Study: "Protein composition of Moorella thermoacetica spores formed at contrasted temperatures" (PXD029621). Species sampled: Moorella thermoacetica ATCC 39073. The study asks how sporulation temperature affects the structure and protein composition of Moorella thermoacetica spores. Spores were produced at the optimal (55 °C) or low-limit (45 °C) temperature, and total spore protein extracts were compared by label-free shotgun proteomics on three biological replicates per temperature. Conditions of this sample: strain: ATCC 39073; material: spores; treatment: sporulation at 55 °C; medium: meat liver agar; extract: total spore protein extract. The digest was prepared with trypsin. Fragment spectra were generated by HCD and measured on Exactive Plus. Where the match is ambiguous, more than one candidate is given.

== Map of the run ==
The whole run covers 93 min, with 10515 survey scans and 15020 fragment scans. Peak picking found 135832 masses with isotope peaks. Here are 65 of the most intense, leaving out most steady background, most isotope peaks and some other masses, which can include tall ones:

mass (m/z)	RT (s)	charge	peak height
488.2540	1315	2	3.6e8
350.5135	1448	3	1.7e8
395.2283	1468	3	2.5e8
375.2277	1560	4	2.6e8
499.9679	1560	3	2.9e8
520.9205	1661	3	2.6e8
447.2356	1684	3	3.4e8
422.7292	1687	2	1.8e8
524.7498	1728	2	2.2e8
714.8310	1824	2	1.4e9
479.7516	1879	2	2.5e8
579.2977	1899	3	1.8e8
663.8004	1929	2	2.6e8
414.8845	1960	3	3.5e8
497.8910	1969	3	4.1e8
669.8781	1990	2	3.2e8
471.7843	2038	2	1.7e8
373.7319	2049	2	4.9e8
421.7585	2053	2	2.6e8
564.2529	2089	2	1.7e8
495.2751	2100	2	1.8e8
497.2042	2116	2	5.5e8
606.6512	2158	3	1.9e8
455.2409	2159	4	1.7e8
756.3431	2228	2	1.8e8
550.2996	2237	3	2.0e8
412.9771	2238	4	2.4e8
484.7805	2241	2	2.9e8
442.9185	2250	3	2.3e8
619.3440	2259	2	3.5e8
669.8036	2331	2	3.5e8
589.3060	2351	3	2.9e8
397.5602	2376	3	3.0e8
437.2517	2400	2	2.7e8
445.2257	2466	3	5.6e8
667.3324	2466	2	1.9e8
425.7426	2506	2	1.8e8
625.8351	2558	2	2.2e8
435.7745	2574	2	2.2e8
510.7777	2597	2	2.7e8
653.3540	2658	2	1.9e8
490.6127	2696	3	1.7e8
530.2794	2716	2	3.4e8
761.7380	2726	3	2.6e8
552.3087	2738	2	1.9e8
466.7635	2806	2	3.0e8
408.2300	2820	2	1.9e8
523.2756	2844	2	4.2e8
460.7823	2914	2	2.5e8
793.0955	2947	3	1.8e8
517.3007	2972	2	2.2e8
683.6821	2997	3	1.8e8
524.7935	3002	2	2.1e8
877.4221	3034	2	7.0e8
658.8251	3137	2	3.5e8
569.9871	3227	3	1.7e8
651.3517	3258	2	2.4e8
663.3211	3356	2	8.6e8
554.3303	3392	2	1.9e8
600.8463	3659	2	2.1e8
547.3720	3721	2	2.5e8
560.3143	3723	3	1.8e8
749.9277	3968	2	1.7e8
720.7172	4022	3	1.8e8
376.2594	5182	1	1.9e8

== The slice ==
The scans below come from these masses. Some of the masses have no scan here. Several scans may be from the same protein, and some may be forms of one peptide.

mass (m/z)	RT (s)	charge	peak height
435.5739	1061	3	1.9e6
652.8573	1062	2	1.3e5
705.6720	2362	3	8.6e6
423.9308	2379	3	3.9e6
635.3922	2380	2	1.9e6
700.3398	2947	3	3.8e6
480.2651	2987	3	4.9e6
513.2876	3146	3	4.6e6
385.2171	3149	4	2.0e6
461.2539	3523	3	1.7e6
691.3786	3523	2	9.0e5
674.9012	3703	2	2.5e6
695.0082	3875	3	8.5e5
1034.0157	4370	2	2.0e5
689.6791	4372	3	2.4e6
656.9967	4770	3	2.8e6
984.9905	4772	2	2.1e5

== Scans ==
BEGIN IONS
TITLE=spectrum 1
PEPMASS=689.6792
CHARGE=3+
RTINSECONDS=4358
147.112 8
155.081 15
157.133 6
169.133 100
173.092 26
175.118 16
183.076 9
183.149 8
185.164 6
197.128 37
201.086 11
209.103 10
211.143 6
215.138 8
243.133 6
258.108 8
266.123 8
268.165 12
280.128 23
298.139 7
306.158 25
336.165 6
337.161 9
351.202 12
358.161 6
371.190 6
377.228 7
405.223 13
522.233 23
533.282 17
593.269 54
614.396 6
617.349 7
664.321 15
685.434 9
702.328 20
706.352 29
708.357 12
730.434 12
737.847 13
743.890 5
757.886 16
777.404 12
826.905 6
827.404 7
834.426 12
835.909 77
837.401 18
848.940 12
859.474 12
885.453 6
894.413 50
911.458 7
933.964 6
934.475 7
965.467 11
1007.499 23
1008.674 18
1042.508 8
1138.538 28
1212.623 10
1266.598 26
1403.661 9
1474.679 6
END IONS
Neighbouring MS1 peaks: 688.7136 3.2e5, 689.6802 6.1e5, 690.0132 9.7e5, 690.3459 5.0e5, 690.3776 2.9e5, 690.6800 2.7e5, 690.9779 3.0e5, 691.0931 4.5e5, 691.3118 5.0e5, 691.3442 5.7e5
Peak labels:
internal PV-CO 169.13
y15 2+ 835.91
y5 593.27
y8 894.41
internal PV 197.13
y6 706.35
y10 1138.54
a2 173.09
y11 1266.60
y2 306.16
y9 1007.50
y4 522.23
b3-H2O 280.13
y12 2+ 702.33
y7 837.40
internal PVAHQ 533.28
y1 175.12
internal PVAHQM 664.32
y13 2+ 737.85
internal PVAH 405.22
internal APV 268.17
b2 201.09
internal AH 209.10
b12-H2O 1212.62
internal AHQ 337.16
y12 1403.66
b2-H2O 183.08
internal HQ 266.12
b10-H2O 1042.51
y15-NH3 2+ 827.40
b3 298.14
y15-H2O 2+ 826.91
y17 2+ 933.96
y13 1474.68
Rank 1: EAPVPVAHQMLGMIASEMR (prob. 0.99)
From: Uncharacterized protein (Moth_1240, Q2RJ35)

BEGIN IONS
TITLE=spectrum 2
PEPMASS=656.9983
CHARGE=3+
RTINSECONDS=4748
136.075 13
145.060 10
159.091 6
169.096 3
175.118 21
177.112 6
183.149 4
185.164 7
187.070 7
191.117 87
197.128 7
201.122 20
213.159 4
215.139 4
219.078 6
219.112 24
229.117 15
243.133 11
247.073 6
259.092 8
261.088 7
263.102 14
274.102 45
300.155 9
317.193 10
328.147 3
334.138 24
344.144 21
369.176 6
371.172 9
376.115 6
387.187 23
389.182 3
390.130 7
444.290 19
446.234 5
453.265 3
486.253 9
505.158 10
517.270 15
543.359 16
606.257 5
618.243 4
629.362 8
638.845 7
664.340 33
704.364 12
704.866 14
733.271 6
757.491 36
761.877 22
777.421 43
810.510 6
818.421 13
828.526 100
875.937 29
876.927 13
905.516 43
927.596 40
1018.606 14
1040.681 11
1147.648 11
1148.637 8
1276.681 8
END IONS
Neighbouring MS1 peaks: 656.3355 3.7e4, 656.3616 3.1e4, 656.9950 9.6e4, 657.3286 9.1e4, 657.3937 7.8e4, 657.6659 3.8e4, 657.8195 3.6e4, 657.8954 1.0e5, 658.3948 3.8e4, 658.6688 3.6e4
Peak labels:
a2 191.12
y7 777.42
y8 905.52
y6 664.34
y15 2+ 875.94
b3 334.14
b2 219.11
y13 2+ 761.88
internal DLD 344.14
y1 175.12
internal DL-CO 201.12
y5 517.27
internal DL 229.12
internal FD 263.10
y9 1018.61
y12 2+ iso1 704.87
y14 2+ 818.42
y12 2+ 704.36
internal EI 243.13
y10 1147.65
y3 317.19
internal DMEE 505.16
y11 1276.68
internal EE 259.09
y11 2+ 638.85
internal MEE 390.13
internal ME 261.09
internal DM 247.07
internal DME 376.12
internal DM-CO 219.08
y4 446.23
internal EI-CO 215.14
y8 2+ 453.27
Rank 1: AFDLDMEEIKLFAEAAR (prob. 0.99)
From: Uncharacterized protein (Moth_1240, Q2RJ35)
Likely co-fragmented peptide: SGELVATLVGLVR [z=2] - b2 145.06, b3 274.10, b4 387.19, y4 444.29, b5 486.25, y5 543.36, y7 757.49, y8 828.53, y9 927.60, y10 1040.68

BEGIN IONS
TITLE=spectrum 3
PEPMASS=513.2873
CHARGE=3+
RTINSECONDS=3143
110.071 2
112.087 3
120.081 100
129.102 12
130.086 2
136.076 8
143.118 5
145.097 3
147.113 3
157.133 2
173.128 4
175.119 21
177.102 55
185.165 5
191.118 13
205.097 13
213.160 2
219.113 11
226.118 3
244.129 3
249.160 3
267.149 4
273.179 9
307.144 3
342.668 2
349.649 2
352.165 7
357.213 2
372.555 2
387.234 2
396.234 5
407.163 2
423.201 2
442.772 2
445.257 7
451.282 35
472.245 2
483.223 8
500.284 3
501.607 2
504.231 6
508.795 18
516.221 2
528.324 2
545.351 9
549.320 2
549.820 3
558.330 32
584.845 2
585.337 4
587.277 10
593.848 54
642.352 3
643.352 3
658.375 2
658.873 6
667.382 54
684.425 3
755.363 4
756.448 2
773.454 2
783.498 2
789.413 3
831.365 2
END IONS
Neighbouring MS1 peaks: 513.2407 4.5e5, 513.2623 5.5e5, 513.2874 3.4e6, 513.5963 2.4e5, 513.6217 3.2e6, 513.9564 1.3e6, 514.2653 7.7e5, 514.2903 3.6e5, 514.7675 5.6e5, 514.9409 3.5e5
Peak labels:
imm(F) 120.08
a2 177.10
y11 2+ 667.38
y10 2+ 593.85
y7 2+ 451.28
y9 2+ 558.33
y1 175.12
y8 2+ 508.80
b2 205.10
internal FA-CO 191.12
internal FA 219.11
y4 545.35
y4 2+ 273.18
y11 3+ 445.26
b3 352.17
y11-NH3 2+ 658.87
y10 3+ 396.23
y10-NH3 2+ 585.34
y5-NH3 643.35
internal DK 244.13
y8-NH3 2+ 500.28
y9-NH3 2+ 549.82
imm(R-NH3) 112.09
b4 423.20
y7-NH3 2+ 442.77
y10-H2O 2+ 584.85
y11-H2O 2+ 658.38
y6 2+ 387.23
internal DKL 357.21
y4-NH3 528.32
y9-H2O 2+ 549.32
y6 773.45
Rank 1: GFFAVDKLDTLRR (prob. 0.99)
From: Transketolase subunit A (Moth_0236, Q2RLW8)

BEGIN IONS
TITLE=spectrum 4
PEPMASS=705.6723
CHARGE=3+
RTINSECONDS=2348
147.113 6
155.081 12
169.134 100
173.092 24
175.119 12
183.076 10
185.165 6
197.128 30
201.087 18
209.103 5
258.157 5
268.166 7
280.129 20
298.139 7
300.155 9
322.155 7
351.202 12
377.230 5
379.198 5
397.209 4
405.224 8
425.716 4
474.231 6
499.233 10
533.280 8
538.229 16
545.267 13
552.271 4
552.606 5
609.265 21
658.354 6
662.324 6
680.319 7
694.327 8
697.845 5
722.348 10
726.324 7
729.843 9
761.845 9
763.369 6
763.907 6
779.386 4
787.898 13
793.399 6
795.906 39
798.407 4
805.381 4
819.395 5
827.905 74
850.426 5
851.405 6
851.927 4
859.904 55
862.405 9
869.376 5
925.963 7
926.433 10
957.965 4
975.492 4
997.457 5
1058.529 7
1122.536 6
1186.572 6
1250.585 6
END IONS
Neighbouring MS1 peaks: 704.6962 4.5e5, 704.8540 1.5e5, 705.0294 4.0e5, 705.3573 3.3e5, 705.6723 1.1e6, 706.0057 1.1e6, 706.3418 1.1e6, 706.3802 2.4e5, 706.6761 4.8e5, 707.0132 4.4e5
Peak labels:
y15-CH4SO 2+ 827.91
y15 2+ 859.90
a2 173.09
y5 609.27
b3-H2O 280.13
b2 201.09
y4 538.23
y5-CH4SO 545.27
y1 175.12
y6 722.35
b2-H2O 183.08
y13 2+ 761.85
y13-CH4SO 2+ 729.84
y12-CH4SO 2+ 694.33
internal PVAH 405.22
internal PVAHQ 533.28
b3 298.14
y12 2+ 726.32
y2 322.16
y17-CH4SO 2+ 925.96
internal APV 268.17
y6-CH4SO 658.35
y4-CH4SO 474.23
y11-CH4SO 1250.59
b4-H2O 379.20
y2-CH4SO 258.16
y17 2+ 957.97
b4 397.21
Rank 1: EAPVPVAHQMLGM[+31.9898]IASEM[+15.9949]R (prob. 0.45); or EAPVPVAHQM[+31.9898]LGMIASEM[+15.9949]R (prob. 0.40)
The peaks do not settle the modification site.
From: Uncharacterized protein (Moth_1240, Q2RJ35)

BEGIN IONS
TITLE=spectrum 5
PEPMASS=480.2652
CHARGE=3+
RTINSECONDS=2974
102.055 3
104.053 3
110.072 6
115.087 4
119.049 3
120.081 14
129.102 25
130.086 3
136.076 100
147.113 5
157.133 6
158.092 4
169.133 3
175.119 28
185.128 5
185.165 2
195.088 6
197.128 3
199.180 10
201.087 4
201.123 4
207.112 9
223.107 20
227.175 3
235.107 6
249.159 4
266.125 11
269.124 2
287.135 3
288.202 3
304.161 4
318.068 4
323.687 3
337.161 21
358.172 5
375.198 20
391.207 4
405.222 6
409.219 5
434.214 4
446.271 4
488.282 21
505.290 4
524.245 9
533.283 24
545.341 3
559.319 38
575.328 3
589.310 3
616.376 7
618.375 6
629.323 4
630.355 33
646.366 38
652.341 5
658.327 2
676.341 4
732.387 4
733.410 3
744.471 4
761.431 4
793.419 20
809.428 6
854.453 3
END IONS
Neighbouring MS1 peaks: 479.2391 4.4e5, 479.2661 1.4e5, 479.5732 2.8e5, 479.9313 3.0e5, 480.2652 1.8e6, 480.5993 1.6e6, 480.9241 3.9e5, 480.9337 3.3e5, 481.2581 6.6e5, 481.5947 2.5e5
Peak labels:
imm(Y) 136.08
y5 559.32
b7 646.37
y6 630.36
y1 175.12
b6 533.28
y4 488.28
b4 337.16
y3 375.20
y7 793.42
b3 266.13
internal YA-CO 207.11
internal AL-CO 157.13
a7 618.38
b2 195.09
imm(H) 110.07
internal YA 235.11
b8 2+ 405.22
b8 809.43
y3-NH3 358.17
internal AL 185.13
y2 304.16
y1-NH3 158.09
a6 505.29
b5 434.21
internal AE 201.09
internal PV 197.13
internal PV-CO 169.13
y2-NH3 287.14
imm(E) 102.06
b7 2+ 323.69
Rank 1: GHAAPVLYAALAER (prob. 0.99)
From: Transketolase subunit A (Moth_0236, Q2RLW8)

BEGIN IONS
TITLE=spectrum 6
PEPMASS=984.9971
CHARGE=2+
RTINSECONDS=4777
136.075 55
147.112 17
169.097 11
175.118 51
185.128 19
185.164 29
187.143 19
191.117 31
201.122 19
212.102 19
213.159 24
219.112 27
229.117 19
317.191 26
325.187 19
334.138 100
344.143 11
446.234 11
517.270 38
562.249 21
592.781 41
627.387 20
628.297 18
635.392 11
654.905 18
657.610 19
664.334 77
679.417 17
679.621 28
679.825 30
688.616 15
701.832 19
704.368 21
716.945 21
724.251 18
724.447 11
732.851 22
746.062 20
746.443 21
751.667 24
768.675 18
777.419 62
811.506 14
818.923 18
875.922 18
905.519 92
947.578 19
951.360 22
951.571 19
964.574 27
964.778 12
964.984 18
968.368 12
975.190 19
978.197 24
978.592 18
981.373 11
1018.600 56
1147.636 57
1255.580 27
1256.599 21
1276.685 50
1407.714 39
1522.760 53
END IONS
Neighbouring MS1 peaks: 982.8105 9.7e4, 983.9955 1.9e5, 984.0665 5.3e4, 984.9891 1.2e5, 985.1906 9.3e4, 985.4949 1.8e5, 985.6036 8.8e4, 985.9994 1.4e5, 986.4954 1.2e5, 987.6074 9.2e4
The same neutral mass as scan 2, in a different charge state and at about the same time. The peaks in common include scan 2's y6, y7, y8, y9, y10, y11, y12 2+ and y15 2+.
Peak labels:
b3 334.14
y8 905.52
y6 664.33
y7 777.42
y10 1147.64
y9 1018.60
y13 1522.76
y1 175.12
y11 1276.69
y12 1407.71
y5 517.27
a2 191.12
b2 219.11
y3 317.19
b8 951.36
b5 562.25
y12 2+ 704.37
internal DL 229.12
internal DL-CO 201.12
y15 2+ 875.92
y4 446.23
internal DLD 344.14
Rank 1: AFDLDMEEIKLFAEAAR (prob. 0.90)
From: Uncharacterized protein (Moth_1240, Q2RJ35)

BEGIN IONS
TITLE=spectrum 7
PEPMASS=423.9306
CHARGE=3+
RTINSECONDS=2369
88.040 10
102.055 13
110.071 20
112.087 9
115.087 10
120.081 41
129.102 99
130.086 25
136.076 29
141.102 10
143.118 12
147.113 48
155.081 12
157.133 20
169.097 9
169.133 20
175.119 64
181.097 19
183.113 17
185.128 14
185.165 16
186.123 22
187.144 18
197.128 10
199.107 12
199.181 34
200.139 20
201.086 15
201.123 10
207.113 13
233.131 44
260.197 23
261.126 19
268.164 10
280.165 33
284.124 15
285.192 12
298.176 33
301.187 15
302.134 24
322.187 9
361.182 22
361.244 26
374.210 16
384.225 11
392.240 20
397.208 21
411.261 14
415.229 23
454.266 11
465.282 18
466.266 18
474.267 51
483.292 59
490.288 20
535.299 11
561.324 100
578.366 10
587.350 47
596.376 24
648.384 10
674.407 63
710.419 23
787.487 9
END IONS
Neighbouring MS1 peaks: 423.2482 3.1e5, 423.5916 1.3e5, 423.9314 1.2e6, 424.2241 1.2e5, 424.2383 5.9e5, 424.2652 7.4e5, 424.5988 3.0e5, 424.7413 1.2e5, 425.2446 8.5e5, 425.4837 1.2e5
Peak labels:
y5 561.32
y1-H2O 129.10
y6 674.41
b5 483.29
y1 147.11
internal PTV 298.18
internal PTV-H2O 280.17
y3 361.24
y1-NH3 130.09
internal AET 302.13
b6 596.38
y2 260.20
b2 186.12
y4 490.29
b5-NH3 466.27
b5-H2O 465.28
internal AET-H2O 284.12
internal PTVI 411.26
imm(E) 102.06
b4 384.23
b6-H2O 578.37
b2-NH3 169.10
y7 787.49
Rank 1: GKPTVIIAETIK (prob. 0.99)
From: Transketolase subunit A (Moth_0236, Q2RLW8)

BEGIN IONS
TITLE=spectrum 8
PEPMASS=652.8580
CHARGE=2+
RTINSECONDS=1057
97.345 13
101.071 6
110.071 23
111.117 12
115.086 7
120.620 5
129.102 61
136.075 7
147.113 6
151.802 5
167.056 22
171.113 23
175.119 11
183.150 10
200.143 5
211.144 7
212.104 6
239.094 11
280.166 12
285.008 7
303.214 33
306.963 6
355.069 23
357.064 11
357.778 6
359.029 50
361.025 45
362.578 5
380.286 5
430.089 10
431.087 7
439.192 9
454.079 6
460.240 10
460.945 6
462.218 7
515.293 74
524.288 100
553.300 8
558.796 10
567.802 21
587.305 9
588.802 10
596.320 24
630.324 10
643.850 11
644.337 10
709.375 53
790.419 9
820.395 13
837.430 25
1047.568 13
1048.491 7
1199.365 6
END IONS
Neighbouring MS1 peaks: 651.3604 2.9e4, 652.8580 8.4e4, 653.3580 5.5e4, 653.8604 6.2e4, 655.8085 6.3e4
Peak labels:
y9 2+ 524.29
y4 515.29
y1-H2O 129.10
y6 709.38
y2 303.21
y7 837.43
y11 2+ 596.32
imm(H) 110.07
b2 171.11
y10 2+ 567.80
y9 1047.57
precursor-H2O 2+ 643.85
internal PL-CO 183.15
y10-H2O 2+ 558.80
precursor-NH3 2+ 644.34
b8 790.42
y11-H2O 2+ 587.31
internal PL 211.14
y1 147.11
imm(Q) 101.07
Rank 1: LGSPLQGHPDRK (prob. 0.99)
From: Transketolase subunit A (Moth_0236, Q2RLW8)

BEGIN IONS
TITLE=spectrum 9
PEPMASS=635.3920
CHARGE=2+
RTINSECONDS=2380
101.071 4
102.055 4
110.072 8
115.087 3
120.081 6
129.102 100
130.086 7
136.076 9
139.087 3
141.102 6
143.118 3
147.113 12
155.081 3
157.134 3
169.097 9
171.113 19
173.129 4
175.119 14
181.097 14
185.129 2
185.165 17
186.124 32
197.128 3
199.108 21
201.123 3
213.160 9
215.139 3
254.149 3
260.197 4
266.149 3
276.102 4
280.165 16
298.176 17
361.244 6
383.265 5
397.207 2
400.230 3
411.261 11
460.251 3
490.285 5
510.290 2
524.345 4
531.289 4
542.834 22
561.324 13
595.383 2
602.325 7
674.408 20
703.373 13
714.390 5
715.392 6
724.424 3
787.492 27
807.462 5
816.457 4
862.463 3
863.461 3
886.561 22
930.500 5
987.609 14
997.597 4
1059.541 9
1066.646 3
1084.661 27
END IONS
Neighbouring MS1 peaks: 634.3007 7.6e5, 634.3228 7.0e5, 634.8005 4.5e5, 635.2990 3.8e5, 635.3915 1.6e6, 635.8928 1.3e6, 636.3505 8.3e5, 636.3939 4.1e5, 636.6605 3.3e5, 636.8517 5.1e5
Same neutral mass as scan 7, in a different charge state and at about the same time. Shared peaks include that scan's b2, y1, y2, y3, y4, y5, y6 and y7.
Peak labels:
y1-H2O 129.10
b2 186.12
y10 1084.66
y7 787.49
y10 2+ 542.83
y8 886.56
y6 674.41
internal PTV 298.18
internal PTV-H2O 280.17
y9 987.61
y5 561.32
y1 147.11
internal PTVI 411.26
b2-NH3 169.10
y1-NH3 130.09
y3 361.24
y4 490.29
imm(E) 102.06
internal PTVII 524.35
y2 260.20
b3-NH3 266.15
y10-H2O 1066.65
internal PTVIIA 595.38
Rank 1: GKPTVIIAETIK (prob. 0.99)
From: Transketolase subunit A (Moth_0236, Q2RLW8)
Likely co-fragmented peptide: LVENLTAAGVER [z=2] - y1 175.12, b2 213.16, y4 460.25, y5 531.29, y6 602.33, y7 703.37, y8 816.46, y9 930.50, y10 1059.54

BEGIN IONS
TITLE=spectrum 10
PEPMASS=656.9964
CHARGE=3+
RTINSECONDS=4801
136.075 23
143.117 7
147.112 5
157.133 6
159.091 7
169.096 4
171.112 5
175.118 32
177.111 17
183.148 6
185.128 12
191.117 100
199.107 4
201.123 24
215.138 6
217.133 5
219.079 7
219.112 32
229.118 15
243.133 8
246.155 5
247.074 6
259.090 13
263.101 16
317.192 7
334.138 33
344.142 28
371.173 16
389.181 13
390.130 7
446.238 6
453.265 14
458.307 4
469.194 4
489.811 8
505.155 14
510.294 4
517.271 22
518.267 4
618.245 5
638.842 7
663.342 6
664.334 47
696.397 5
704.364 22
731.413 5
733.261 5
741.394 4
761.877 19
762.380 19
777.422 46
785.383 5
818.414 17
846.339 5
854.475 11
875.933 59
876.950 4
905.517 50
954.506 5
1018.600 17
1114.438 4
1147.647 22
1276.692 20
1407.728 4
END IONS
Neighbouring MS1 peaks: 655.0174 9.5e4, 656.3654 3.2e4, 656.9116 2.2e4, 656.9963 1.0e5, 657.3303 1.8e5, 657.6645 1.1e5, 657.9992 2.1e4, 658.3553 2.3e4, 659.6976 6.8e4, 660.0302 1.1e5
Same precursor as scan 2. Recurring here: that scan's y9, y10, y11, y11 2+, y12 2+, y13 2+, y14 2+ and y15 2+.
Peak labels:
a2 191.12
y15 2+ 875.93
y8 905.52
y6 664.33
y7 777.42
b3 334.14
b2 219.11
y1 175.12
internal DLD 344.14
internal DL-CO 201.12
y10 1147.65
y12 2+ 704.36
y5 517.27
y11 1276.69
b13 2+ 762.38
y13 2+ 761.88
y9 1018.60
y14 2+ 818.41
internal FD 263.10
internal DL 229.12
y8 2+ 453.27
internal DMEE 505.16
internal EE 259.09
internal EI 243.13
y11 2+ 638.84
internal MEE 390.13
y3 317.19
internal DM-CO 219.08
internal EI-CO 215.14
y4 446.24
internal DM 247.07
y2 246.16
y12 1407.73
Rank 1: AFDLDMEEIKLFAEAAR (prob. 0.99)
From: Uncharacterized protein (Moth_1240, Q2RJ35)

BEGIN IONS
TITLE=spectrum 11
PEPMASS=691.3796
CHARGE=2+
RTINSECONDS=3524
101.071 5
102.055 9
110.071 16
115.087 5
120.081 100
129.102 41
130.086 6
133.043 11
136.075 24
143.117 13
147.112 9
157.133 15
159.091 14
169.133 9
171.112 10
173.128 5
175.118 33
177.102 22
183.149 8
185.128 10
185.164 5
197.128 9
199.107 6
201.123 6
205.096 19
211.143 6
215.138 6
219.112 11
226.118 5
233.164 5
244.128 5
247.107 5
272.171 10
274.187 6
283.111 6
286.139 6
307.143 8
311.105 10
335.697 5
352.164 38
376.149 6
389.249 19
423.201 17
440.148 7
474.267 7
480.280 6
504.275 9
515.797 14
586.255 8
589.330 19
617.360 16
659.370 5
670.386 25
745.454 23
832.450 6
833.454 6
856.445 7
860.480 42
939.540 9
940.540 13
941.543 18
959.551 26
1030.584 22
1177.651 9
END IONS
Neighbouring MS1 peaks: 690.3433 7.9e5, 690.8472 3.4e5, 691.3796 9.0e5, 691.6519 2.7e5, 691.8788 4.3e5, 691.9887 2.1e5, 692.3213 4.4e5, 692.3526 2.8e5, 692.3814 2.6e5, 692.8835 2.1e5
Relative to scan 3, this peptide measures about 156.10 Da lighter. Recurring here: scan 3's b2, b3, b4 and y1. Shifted by that mass, divided by the ion's charge: scan 3's y4 to 389.25 (y3 here), y6 to 617.36 (y5 here), y9 2+ to 480.28 (y8 2+ here), y10 2+ to 515.80 (y9 2+ here), y11 2+ to 589.33 (y10 2+ here).
Peak labels:
imm(F) 120.08
y7 860.48
b3 352.16
y1 175.12
y8 959.55
y6 745.45
y9 1030.58
a2 177.10
y3 389.25
b2 205.10
y10 2+ 589.33
y8-H2O 941.54
b4 423.20
y5 617.36
y9 2+ 515.80
internal AV-CO 143.12
internal FA 219.11
internal AV 171.11
y4 504.28
internal TL-H2O 197.13
y10 1177.65
y8 2+ 480.28
internal TL 215.14
internal AVD 286.14
internal DK 244.13
Rank 1: GFFAVDKLDTLR (prob. 0.99)
From: Transketolase subunit A (Moth_0236, Q2RLW8)

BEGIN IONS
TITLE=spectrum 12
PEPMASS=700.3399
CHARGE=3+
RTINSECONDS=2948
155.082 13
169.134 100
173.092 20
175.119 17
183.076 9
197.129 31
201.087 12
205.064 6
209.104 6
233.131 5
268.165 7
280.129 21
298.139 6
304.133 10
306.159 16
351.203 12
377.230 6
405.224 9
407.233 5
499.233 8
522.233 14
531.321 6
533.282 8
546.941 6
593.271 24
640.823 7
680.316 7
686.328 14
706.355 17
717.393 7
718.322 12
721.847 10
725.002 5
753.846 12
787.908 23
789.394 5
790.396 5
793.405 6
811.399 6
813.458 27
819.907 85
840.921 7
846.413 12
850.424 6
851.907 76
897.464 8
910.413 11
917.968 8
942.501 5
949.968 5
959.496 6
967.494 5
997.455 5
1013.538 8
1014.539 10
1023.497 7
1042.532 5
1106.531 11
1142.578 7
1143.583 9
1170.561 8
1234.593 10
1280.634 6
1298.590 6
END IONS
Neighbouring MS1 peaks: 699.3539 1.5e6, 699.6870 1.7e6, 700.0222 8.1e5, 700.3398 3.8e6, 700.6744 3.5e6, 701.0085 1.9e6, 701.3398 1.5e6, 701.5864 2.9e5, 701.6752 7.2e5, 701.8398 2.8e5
Compared with scan 1, the neutral mass is about 31.98 Da heavier. Recurring here: that scan's b2, b3, y1, y2, y4, y5 and y6. Shifted by that mass, divided by the ion's charge: scan 1's y11 to 1298.59, y12 2+ to 718.32, y13 2+ to 753.85, y15 2+ to 851.91, y17 2+ to 949.97.
Peak labels:
y15-CH4SO 2+ 819.91
y15 2+ 851.91
y5 593.27
b3-H2O 280.13
a2 173.09
y1 175.12
y6 706.36
y2 306.16
y12-CH4SO 2+ 686.33
y4 522.23
y8-CH4SO 846.41
y13 2+ 753.85
b2 201.09
y12 2+ 718.32
y8 910.41
y10-CH4SO 1106.53
y13-CH4SO 2+ 721.85
y11-CH4SO 1234.59
internal PVAH 405.22
b2-H2O 183.08
internal PVAHQ 533.28
y17-CH4SO 2+ 917.97
internal APV 268.17
internal PVAHQM[+15.9949] 680.32
y9 1023.50
b3 298.14
y11 1298.59
y9-CH4SO 959.50
y17 2+ 949.97
b15 2+ 789.39
Rank 1: EAPVPVAHQM[+15.9949]LGM[+15.9949]IASEMR (prob. 0.99)
From: Uncharacterized protein (Moth_1240, Q2RJ35)
Likely co-fragmented peptide: VGM[+15.9949]LTDALHEAEPGQSVGIR [z=3] - b3 304.13, y5 531.32, y8 813.46, y9 942.50, y10 1013.54, y11 1142.58

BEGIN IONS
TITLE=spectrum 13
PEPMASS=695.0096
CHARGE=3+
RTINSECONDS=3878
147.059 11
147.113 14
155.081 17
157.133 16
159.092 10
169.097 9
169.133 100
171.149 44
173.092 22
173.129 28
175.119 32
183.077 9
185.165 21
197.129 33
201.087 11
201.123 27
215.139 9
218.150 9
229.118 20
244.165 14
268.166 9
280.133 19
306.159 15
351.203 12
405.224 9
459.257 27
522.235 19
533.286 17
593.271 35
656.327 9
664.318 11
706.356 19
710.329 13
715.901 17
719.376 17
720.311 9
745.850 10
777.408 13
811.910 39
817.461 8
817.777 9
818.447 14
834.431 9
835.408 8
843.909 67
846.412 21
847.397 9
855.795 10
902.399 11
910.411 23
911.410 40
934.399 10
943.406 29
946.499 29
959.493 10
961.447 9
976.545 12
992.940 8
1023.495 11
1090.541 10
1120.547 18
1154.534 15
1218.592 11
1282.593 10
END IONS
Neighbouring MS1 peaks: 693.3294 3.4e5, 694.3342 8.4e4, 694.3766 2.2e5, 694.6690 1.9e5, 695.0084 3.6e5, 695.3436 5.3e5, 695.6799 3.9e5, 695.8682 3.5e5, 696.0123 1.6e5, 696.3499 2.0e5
Relative to scan 12, the neutral mass is about 15.99 Da lighter. The peaks in common include that scan's b2, y1, y2, y4, y5, y6, y8 and y9. Moved by the same mass, divided by the ion's charge: scan 12's y11 to 1282.59, y12 2+ to 710.33, y13 2+ to 745.85, y15 2+ to 843.91.
Peak labels:
y15 2+ 843.91
y15-CH4SO 2+ 811.91
y5 593.27
y1 175.12
y8 910.41
a2 173.09
y8-CH4SO 846.41
y4 522.24
y6 706.36
internal PVAHQ 533.29
y2 306.16
y10 1154.53
y12 2+ 710.33
internal PVAHQM 664.32
b2 201.09
y9 1023.50
y11-CH4SO 1218.59
y10-CH4SO 1090.54
y9-CH4SO 959.49
y11 1282.59
y13 2+ 745.85
internal PVAH 405.22
b2-H2O 183.08
internal APV 268.17
Rank 1: EAPVPVAHQMLGM[+15.9949]IASEMR (prob. 0.99)
From: Uncharacterized protein (Moth_1240, Q2RJ35)

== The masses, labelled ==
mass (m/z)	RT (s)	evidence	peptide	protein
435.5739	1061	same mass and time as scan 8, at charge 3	LGSPLQGHPDRK	Transketolase subunit A (Q2RLW8)
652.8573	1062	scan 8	LGSPLQGHPDRK	Transketolase subunit A (Q2RLW8)
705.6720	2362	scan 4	EAPVPVAHQMLGM[+31.9898]IASEM[+15.9949]R (site uncertain)	Uncharacterized protein (Q2RJ35)
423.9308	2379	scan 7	GKPTVIIAETIK	Transketolase subunit A (Q2RLW8)
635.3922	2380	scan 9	GKPTVIIAETIK	Transketolase subunit A (Q2RLW8)
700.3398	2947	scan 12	EAPVPVAHQM[+15.9949]LGM[+15.9949]IASEMR	Uncharacterized protein (Q2RJ35)
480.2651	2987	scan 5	GHAAPVLYAALAER	Transketolase subunit A (Q2RLW8)
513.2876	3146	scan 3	GFFAVDKLDTLRR	Transketolase subunit A (Q2RLW8)
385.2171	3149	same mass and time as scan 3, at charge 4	GFFAVDKLDTLRR	Transketolase subunit A (Q2RLW8)
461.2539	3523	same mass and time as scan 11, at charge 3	GFFAVDKLDTLR	Transketolase subunit A (Q2RLW8)
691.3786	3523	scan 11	GFFAVDKLDTLR	Transketolase subunit A (Q2RLW8)
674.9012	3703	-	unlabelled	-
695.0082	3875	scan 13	EAPVPVAHQMLGM[+15.9949]IASEMR	Uncharacterized protein (Q2RJ35)
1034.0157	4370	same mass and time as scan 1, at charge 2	EAPVPVAHQMLGMIASEMR	Uncharacterized protein (Q2RJ35)
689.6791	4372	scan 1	EAPVPVAHQMLGMIASEMR	Uncharacterized protein (Q2RJ35)
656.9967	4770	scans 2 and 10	AFDLDMEEIKLFAEAAR	Uncharacterized protein (Q2RJ35)
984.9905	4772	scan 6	AFDLDMEEIKLFAEAAR	Uncharacterized protein (Q2RJ35)

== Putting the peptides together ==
- Scans 1, 2, 4, 6, 10, 12 and 13: 2 peptides of Uncharacterized protein (Moth_1240, Q2RJ35). These scans cover residues 10-45 of its 93 residues.
- Scans 3, 5, 7, 8, 9 and 11: 5 peptides of Transketolase subunit A (Moth_0236, Q2RLW8). These scans cover residues 69-107 and 229-240 of its 271 residues.